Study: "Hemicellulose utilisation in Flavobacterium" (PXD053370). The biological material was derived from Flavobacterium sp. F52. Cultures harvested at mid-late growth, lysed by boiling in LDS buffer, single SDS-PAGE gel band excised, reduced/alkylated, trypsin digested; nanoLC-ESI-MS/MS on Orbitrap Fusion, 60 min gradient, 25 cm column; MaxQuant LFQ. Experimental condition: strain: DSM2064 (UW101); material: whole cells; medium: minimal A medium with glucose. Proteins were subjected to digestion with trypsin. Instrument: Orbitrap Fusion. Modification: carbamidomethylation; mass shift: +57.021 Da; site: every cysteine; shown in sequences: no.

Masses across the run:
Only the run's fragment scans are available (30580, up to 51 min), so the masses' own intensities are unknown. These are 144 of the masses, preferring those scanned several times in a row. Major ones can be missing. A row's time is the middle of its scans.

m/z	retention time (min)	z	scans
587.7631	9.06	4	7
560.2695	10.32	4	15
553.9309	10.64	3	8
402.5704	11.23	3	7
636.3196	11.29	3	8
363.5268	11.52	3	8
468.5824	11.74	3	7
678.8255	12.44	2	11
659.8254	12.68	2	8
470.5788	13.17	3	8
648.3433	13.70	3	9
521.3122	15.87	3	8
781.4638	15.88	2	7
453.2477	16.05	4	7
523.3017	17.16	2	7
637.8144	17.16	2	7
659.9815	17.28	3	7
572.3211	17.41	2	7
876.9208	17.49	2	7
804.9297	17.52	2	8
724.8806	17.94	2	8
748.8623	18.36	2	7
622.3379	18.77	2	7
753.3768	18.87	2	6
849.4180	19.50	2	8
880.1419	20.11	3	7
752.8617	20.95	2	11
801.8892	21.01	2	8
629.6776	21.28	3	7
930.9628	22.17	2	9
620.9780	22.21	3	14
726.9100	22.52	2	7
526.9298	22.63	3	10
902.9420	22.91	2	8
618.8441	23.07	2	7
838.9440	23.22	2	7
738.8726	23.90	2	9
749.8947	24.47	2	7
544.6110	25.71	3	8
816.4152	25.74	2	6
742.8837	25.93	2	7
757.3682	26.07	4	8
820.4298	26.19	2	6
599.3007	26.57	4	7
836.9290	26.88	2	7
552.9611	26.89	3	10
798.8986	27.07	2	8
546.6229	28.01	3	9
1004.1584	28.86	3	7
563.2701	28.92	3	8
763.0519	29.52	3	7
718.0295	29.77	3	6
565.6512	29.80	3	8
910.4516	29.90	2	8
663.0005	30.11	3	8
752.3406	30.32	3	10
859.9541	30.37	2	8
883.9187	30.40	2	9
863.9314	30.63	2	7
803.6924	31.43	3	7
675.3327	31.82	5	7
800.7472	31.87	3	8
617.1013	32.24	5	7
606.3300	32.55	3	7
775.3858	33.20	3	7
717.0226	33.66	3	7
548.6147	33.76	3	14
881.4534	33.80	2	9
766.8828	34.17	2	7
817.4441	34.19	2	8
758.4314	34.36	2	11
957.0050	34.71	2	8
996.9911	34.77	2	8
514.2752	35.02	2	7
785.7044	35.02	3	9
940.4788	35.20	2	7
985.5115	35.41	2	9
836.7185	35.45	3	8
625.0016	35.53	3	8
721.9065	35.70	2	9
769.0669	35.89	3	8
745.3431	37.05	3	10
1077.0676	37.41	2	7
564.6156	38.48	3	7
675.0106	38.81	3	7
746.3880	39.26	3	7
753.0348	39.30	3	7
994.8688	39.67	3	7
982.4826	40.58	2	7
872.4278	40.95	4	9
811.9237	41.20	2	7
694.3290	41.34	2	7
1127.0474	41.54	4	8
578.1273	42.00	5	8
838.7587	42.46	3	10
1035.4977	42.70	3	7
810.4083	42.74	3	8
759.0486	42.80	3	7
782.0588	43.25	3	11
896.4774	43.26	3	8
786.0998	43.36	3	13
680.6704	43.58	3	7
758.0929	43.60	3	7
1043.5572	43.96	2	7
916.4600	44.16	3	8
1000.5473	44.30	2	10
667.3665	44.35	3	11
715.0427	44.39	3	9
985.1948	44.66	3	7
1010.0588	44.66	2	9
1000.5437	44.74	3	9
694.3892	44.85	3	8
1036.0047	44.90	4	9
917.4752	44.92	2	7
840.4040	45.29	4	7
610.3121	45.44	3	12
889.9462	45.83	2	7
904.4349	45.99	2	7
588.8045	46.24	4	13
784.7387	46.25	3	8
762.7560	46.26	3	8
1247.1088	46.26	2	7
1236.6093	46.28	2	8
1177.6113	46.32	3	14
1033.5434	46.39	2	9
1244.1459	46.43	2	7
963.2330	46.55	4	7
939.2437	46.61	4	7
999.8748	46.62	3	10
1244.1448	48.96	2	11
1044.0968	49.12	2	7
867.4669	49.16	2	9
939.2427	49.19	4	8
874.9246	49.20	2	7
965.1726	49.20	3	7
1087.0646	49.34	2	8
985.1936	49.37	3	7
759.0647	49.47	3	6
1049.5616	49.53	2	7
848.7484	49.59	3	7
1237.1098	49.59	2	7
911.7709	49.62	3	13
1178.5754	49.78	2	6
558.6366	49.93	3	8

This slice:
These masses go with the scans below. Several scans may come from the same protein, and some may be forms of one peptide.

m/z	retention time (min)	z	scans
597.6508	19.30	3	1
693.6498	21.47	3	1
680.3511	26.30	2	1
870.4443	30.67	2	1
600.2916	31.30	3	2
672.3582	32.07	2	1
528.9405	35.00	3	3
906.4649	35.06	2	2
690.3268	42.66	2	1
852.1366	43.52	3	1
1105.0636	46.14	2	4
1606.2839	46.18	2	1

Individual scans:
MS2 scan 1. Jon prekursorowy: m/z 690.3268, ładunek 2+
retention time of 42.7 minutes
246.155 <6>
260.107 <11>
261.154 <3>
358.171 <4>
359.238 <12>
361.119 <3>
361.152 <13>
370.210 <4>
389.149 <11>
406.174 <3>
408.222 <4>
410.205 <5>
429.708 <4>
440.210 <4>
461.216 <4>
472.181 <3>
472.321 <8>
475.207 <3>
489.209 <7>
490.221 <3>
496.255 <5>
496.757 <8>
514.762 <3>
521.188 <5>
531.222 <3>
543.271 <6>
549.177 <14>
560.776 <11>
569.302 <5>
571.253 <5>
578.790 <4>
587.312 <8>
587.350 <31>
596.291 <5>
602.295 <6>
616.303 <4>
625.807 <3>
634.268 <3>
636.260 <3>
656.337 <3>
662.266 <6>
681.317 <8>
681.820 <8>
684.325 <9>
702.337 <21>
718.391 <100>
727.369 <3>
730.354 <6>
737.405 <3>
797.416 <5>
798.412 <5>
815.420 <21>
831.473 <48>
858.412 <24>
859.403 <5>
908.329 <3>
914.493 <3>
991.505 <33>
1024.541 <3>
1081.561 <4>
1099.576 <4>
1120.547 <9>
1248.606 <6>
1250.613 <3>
Rank 1: MGAECIMDLLAR
Estimated probability: 0.99
Protein: DNA-directed RNA polymerase subunit beta' (rpoC, A0A444W0W1, Flavobacterium anhuiense)
Peak assignments:
ion	m/z
y2 +AR	246.16
y3 +L	359.24
y4 +L	472.32
y5 +D	587.35
y6 +M	718.39
y7 +I	831.47
y8 +C	991.51
y8++	496.26
y9 +E	1120.55
y9++	560.78
y10++ +A	596.29
y11 +G	1248.61
b3 +MGA	260.11
b4 +E	389.15
b5 +C	549.18
b6 +I	662.27
b8 +MD	908.33
a4	361.15
a6	634.27
p-H2O++	681.32
p-NH3++	681.82
AEC internal	361.12

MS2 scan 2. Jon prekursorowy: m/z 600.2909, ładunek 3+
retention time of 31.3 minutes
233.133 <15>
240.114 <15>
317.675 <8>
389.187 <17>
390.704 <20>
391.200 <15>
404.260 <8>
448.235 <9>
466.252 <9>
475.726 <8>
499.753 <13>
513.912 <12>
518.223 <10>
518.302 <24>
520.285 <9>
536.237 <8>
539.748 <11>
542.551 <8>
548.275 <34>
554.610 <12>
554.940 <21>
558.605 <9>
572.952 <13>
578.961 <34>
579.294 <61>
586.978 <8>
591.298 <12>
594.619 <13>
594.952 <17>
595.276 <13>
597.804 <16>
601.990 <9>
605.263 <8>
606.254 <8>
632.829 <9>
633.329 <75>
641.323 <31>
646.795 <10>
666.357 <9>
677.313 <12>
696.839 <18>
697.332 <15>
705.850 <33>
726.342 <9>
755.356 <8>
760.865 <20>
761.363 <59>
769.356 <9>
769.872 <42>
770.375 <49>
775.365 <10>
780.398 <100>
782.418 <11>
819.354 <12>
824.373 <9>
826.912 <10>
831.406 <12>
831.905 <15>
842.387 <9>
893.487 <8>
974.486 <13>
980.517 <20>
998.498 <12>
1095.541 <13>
Rank 1: M[+15.9949]LQESVDSLFDNTRK
Estimated probability: 0.99
Protein: DNA-directed RNA polymerase subunit beta' (rpoC, A0A444W0W1, Flavobacterium anhuiense)
Peak assignments:
ion	m/z
y3 +TRK	404.26
y4 +N	518.30
y5 +D	633.33
y6 +F	780.40
y6++	390.70
y7 +L	893.49
y8 +S	980.52
y9 +D	1095.54
y9++	548.28
y10++ +V	597.80
y11++ +S	641.32
y12++ +E	705.85
y13++ +Q	769.87
b3 +M[+15.9949]LQ	389.19
b4 +E	518.22
b5 +S	605.26
b7 +VD	819.35
y12-H2O++	696.84
y12-NH3++	697.33
y13-H2O++	760.87
y13-NH3++	761.36
b7-CH4SO	755.36
b8-CH4SO	842.39
a2	233.13
p-CH4SO+++	578.96
p-NH3+++	594.62
p-CH4SO+++ 13C	579.29
p-NH3+++ 13C	594.95
y13++ 13C	770.38

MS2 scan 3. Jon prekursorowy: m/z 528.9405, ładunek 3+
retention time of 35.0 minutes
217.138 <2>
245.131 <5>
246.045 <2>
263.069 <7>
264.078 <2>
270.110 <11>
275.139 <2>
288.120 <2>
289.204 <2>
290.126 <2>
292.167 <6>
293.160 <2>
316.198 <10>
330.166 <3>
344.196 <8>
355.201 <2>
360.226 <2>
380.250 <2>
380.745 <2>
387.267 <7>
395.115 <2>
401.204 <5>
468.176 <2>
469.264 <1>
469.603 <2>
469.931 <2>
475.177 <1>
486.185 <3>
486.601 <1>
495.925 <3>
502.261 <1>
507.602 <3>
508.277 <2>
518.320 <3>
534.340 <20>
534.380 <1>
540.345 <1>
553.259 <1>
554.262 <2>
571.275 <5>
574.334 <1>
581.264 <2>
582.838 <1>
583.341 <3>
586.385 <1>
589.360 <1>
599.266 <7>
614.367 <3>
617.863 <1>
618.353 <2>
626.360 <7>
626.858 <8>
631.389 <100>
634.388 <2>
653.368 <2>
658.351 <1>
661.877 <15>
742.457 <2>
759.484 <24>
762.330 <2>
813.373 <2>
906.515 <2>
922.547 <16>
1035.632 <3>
Rank 1: DM[+15.9949]ASELYKPFVIR
Estimated probability: 0.99
Protein: DNA-directed RNA polymerase subunit beta' (rpoC, A0A444W0W1, Flavobacterium anhuiense)
Peak assignments:
ion	m/z
y3 +VIR	387.27
y4 +F	534.34
y5 +P	631.39
y5++	316.20
y6 +K	759.48
y6++	380.25
y7 +Y	922.55
y8 +L	1035.63
y8++	518.32
y9++ +E	582.84
y10++ +S	626.36
y11++ +A	661.88
b2 +DM[+15.9949]	263.07
y5-NH3	614.37
y6-NH3	742.46
y9-NH3++	574.33
y11-NH3++	653.37
b3-CH4SO	270.11
b5-CH4SO	486.19
b6-CH4SO	599.27
b7-CH4SO	762.33
ASE internal	288.12
YK internal	292.17
SEL internal	330.17
PFV internal	344.20
FVI internal	360.23
ASEL internal	401.20
y10++ 13C	626.86

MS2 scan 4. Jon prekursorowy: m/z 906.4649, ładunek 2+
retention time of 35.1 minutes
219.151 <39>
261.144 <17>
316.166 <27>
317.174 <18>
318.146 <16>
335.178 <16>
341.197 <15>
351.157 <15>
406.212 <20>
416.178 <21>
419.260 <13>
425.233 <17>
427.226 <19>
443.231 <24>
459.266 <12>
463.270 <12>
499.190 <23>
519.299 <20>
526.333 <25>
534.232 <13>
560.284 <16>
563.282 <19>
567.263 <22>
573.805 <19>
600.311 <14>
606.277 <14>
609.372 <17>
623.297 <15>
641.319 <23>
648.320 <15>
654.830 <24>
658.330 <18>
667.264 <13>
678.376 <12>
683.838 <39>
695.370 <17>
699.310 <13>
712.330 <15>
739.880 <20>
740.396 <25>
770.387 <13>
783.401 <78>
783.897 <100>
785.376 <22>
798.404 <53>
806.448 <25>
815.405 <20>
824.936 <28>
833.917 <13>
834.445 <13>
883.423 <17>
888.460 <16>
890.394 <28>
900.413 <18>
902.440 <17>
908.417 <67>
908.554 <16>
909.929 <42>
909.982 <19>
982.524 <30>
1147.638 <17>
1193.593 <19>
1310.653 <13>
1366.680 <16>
Rank 1: FVSIGYYALAEHSQVK
Estimated probability: 0.90
Peak assignments:
ion	m/z
y7	798.40
y9 +AL	982.52
y11++ +YY	654.83
y13++ +IG	739.88
y14++ +S	783.40
b3-H2O	316.17
b8-H2O	883.42
a2	219.15
y14++ 13C	783.90

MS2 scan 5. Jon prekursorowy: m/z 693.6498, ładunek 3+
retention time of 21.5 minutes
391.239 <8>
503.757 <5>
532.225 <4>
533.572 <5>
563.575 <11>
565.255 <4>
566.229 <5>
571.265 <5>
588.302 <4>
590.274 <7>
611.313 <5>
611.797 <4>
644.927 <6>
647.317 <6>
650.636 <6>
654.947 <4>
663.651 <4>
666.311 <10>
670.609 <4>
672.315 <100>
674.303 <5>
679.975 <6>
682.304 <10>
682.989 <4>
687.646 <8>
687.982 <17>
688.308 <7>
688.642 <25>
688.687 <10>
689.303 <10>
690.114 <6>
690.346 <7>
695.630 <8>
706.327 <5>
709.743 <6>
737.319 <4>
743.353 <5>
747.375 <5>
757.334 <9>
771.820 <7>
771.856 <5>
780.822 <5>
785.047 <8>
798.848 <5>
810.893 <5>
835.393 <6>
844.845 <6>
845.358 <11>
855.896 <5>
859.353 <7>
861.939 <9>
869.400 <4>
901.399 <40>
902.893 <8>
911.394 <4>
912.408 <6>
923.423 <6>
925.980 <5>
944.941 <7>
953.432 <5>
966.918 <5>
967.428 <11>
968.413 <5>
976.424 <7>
Rank 1: ESNENRENRPEWM[+15.9949]IMK
Estimated probability: 0.85
Protein: DNA-directed RNA polymerase subunit beta' (rpoC, A0A444W0W1, Flavobacterium anhuiense)
Peak assignments:
ion	m/z
y3 +IMK	391.24
y15+++	650.64
b7	859.35
b9++ +NR	565.26
b13++	844.85
b14++ +I	901.40
b15++ +M	966.92
y6-H2O	835.39
y10-H2O++	666.31
y14-NH3++	923.42
p-CH4SO+++	672.32
p-H2O+++	687.65
p-NH3+++	687.98

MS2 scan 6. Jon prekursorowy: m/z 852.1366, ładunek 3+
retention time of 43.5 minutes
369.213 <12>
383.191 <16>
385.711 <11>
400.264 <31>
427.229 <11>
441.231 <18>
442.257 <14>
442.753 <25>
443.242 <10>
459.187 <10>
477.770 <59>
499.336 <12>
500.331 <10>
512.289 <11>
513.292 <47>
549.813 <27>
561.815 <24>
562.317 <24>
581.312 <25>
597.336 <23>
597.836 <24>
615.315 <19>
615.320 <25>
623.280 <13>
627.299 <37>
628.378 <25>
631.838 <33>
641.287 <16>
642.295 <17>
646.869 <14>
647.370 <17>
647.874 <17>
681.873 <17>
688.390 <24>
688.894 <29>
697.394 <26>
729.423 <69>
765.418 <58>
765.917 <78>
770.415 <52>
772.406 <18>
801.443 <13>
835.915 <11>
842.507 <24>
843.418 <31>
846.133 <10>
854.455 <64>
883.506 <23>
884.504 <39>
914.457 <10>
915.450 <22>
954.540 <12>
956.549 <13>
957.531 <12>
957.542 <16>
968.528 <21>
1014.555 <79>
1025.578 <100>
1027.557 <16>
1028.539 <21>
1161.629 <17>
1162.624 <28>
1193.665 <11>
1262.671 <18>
Rank 1: RLDYPALVAPPVTFGDITEVPKR
Estimated probability: 0.85
Protein: Starch-binding associating with outer membrane (SAMN02927916_3563, A0ABY0LZJ9, Flavobacterium anhuiense)
Peak assignments:
ion	m/z
y3 +PKR	400.26
y4 +V	499.34
y5 +E	628.38
y6 +T	729.42
y7 +I	842.51
y8 +D	957.53
y9 +G	1014.56
y10 +F	1161.63
y10++	581.31
y11 +T	1262.67
y11++	631.84
b11	1193.67
b11++	597.34
b12++ +V	646.87
b13++ +T	697.39
b19++	1028.54
b13-H2O++	688.39
p-H2O+++	846.13
b11++ 13C	597.84
b12++ 13C	647.37
b12++ 13C2	647.87
b13-H2O++ 13C	688.89

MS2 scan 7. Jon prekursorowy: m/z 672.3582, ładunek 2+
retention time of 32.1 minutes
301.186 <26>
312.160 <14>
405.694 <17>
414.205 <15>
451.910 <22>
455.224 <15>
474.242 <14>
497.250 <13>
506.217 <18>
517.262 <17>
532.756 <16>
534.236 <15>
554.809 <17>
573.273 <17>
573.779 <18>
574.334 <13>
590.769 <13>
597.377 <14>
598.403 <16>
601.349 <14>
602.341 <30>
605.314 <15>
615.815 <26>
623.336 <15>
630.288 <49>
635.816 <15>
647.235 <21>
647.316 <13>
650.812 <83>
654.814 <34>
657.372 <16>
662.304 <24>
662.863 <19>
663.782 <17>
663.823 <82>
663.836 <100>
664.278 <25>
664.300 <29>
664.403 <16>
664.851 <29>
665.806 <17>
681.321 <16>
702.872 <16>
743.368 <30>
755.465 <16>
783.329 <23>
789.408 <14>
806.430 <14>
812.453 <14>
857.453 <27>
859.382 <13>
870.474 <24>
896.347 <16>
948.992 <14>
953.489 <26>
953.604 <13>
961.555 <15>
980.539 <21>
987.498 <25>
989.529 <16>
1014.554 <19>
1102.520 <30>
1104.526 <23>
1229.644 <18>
Rank 1: KLDMIIYYER
Estimated probability: 0.90
Protein: DNA-directed RNA polymerase subunit beta' (rpoC, A0A444W0W1, Flavobacterium anhuiense)
Peak assignments:
ion	m/z
y4	630.29
y5 +I	743.37
y7 +MI	987.50
y8 +D	1102.52
b5	601.35
p-NH3++	663.84

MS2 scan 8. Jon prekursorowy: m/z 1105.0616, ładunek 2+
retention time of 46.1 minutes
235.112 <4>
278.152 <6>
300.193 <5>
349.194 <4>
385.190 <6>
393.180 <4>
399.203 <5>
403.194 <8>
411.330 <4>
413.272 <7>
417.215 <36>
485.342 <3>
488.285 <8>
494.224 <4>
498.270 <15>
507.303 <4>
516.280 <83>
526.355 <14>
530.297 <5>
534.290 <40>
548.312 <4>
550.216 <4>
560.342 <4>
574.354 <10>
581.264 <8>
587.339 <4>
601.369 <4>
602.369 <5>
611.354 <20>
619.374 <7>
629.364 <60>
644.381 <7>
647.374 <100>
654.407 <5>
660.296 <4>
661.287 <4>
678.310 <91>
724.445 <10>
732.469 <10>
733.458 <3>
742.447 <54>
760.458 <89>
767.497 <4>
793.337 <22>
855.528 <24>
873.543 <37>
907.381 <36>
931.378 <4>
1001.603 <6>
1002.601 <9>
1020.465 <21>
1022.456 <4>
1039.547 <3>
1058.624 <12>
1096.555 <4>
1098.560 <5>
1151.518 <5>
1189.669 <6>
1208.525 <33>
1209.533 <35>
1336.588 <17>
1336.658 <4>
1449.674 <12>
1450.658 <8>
Rank 1: SFISVLILQGMINDPSTDMK
Estimated probability: 0.99
Peak assignments:
ion	m/z
y2 +MK	278.15
y3 +D	393.18
y4 +T	494.22
y5 +S	581.26
y6 +P	678.31
y7 +D	793.34
y8 +N	907.38
y9 +I	1020.47
y10 +M	1151.52
y11 +G	1208.53
y12 +Q	1336.59
y13 +L	1449.67
b5	534.29
b6 +L	647.37
b7 +I	760.46
b8 +L	873.54
b9 +Q	1001.60
b10 +G	1058.62
b11 +M	1189.67
y6-H2O	660.30
y6-NH3	661.29
b4-H2O	417.22
b5-H2O	516.28
b6-H2O	629.36
b7-H2O	742.45
b8-H2O	855.53
a7	732.47
p-NH3++	1096.56
ISV internal	300.19
ISVL internal	413.27
y11 13C	1209.53

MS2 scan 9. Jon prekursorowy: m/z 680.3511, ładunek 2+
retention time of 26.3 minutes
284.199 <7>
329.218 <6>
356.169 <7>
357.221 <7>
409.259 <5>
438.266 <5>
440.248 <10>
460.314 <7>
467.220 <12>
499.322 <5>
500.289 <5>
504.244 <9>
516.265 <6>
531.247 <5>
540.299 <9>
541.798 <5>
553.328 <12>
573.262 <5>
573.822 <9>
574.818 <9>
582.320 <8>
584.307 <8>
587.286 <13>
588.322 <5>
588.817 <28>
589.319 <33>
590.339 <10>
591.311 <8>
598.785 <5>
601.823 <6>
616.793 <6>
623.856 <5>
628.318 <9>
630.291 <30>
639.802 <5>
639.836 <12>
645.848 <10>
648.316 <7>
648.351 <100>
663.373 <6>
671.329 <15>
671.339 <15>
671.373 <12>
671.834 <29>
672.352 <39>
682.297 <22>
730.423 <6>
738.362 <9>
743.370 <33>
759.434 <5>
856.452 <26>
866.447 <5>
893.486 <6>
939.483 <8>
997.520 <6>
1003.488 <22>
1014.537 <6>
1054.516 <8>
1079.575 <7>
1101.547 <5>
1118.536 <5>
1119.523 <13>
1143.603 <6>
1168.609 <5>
Relative to scan 7, the neutral mass is about 15.99 Da heavier. Shared peaks include that scan's y4 and y5. Moved by the same mass: that scan's y7 to 1003.49.
Rank 1: KLDM[+15.9949]IIYYER
Estimated probability: 0.99
Protein: DNA-directed RNA polymerase subunit beta' (rpoC, A0A444W0W1, Flavobacterium anhuiense)
Peak assignments:
ion	m/z
y3 +YER	467.22
y4 +Y	630.29
y5 +I	743.37
y6 +I	856.45
y7 +M[+15.9949]	1003.49
y8 +D	1118.54
b4	504.24
b6 +II	730.42
b7 +Y	893.49
y8-CH4SO	1054.52
b4-CH4SO	440.25
a3	329.22
p-CH4SO++	648.35
p-H2O++	671.34
p-NH3++	671.83

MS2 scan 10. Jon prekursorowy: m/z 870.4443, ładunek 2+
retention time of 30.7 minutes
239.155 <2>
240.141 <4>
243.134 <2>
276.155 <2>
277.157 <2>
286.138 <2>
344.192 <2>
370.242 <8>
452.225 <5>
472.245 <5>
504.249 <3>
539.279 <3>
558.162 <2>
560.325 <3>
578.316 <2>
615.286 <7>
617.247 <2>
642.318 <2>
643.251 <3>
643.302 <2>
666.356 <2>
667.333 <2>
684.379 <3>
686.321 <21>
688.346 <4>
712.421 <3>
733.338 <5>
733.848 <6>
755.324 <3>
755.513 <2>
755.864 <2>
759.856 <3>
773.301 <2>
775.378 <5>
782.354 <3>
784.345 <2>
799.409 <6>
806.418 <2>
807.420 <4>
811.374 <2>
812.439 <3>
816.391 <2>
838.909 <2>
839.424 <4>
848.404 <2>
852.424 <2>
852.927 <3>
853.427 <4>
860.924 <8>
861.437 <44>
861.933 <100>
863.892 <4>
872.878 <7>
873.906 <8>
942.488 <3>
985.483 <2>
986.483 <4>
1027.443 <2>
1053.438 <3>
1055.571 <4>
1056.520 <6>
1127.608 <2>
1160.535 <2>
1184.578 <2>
Rank 1: QKIGEQAWIAYYNR
Estimated probability: 0.99
Protein: Starch-binding associating with outer membrane (SAMN02927916_3563, A0ABY0LZJ9, Flavobacterium anhuiense)
Peak assignments:
ion	m/z
y3 +YNR	452.23
y4 +Y	615.29
y5 +A	686.32
y6 +I	799.41
y7 +W	985.48
y8 +A	1056.52
y9 +Q	1184.58
y13++	806.42
b3 +QKI	370.24
y12-NH3++	733.85
b5-NH3	539.28
b6-H2O	666.36
b6-NH3	667.33
p-H2O++	861.44
p-NH3++	861.93

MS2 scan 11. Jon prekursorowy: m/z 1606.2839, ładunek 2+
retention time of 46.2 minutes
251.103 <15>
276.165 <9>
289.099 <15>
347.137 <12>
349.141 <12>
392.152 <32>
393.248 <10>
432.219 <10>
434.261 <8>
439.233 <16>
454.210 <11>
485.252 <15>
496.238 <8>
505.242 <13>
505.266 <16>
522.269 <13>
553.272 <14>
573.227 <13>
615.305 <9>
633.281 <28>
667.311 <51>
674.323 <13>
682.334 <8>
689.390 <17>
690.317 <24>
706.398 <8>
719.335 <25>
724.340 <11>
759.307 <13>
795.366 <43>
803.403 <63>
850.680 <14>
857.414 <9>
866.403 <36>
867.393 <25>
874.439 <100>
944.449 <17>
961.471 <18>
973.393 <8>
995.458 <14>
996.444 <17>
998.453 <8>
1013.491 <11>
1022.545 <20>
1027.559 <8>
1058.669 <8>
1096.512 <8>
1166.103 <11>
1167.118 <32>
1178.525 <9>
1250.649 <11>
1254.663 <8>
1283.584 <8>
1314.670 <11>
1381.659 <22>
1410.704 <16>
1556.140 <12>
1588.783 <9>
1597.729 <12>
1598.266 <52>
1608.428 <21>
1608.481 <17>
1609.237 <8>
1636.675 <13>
Rank 1: NNYLQGLASLTDLLDAENASLEAQNNYTR
Estimated probability: 0.90
Peak assignments:
ion	m/z
y2 +TR	276.17
y3 +Y	439.23
y4 +N	553.27
y5 +N	667.31
y6 +Q	795.37
y7 +A	866.40
y8 +E	995.46
y26++	1410.70
b3 +NNY	392.15
b4 +L	505.24
b6 +QG	690.32
b7 +L	803.40
b8 +A	874.44
b9 +S	961.47
y10-NH3	1178.53
b8-NH3	857.41
b9-NH3	944.45

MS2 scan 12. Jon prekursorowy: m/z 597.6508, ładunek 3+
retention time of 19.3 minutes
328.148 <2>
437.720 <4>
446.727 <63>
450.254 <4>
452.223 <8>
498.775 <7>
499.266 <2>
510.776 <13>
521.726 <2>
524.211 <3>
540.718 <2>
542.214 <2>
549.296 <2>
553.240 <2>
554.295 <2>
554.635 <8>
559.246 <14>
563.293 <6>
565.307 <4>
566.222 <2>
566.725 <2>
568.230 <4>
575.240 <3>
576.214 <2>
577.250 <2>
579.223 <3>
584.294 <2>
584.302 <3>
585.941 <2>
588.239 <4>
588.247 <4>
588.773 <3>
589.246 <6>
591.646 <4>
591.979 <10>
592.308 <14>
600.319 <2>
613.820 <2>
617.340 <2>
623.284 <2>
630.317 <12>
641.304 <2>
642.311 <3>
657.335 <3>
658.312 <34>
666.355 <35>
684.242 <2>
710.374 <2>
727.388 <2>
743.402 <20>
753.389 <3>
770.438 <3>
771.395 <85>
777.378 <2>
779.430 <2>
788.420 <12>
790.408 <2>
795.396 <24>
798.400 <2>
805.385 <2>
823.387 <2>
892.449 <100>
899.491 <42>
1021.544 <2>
Rank 1: ESRGEVLKPETINYR
Estimated probability: 0.99
Protein: DNA-directed RNA polymerase subunit beta' (rpoC, A0A444W0W1, Flavobacterium anhuiense)
Peak assignments:
ion	m/z
y3 +NYR	452.22
y4 +I	565.31
y5 +T	666.36
y6 +E	795.40
y7 +P	892.45
y7++	446.73
y8++ +K	510.78
y14+++	554.64
b5	559.25
b6 +V	658.31
b7 +L	771.40
b8 +K	899.49
b8++	450.25
b9++ +P	498.78
b10++ +E	563.29
b11++ +T	613.82
b13++ +IN	727.39
y7-H2O++	437.72
b5-NH3	542.21
b7-H2O	753.39
b10-H2O++	554.30
a6	630.32
a7	743.40
p-H2O+++	591.65
p-NH3+++	591.98
PET internal	328.15
p-NH3+++ 13C	592.31

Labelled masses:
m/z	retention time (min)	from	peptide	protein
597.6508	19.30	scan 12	ESRGEVLKPETINYR	rpoC
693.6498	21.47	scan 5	ESNENRENRPEWM[+15.9949]IMK	rpoC
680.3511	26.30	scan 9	KLDM[+15.9949]IIYYER	rpoC
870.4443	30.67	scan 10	QKIGEQAWIAYYNR	Starch-binding associating with outer membrane (A0ABY0LZJ9)
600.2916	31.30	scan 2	M[+15.9949]LQESVDSLFDNTRK	rpoC
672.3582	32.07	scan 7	KLDMIIYYER	rpoC
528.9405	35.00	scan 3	DM[+15.9949]ASELYKPFVIR	rpoC
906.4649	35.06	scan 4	FVSIGYYALAEHSQVK	-
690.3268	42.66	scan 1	MGAECIMDLLAR	rpoC
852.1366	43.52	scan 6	RLDYPALVAPPVTFGDITEVPKR	Starch-binding associating with outer membrane (A0ABY0LZJ9)
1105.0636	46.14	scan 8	SFISVLILQGMINDPSTDMK	-
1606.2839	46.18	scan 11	NNYLQGLASLTDLLDAENASLEAQNNYTR	-

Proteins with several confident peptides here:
- Scans 1, 2, 3, 5, 7, 9 and 12: 6 peptides of DNA-directed RNA polymerase subunit beta' (rpoC, A0A444W0W1, Flavobacterium anhuiense). These scans cover residues 54-68, 155-164, 218-229, 267-282, 340-354 and 413-425 of its 1457 residues.
- Scans 6 and 10: 2 peptides of Starch-binding associating with outer membrane (SAMN02927916_3563, A0ABY0LZJ9, Flavobacterium anhuiense). These scans cover residues 407-420 and 430-452 of its 488 residues.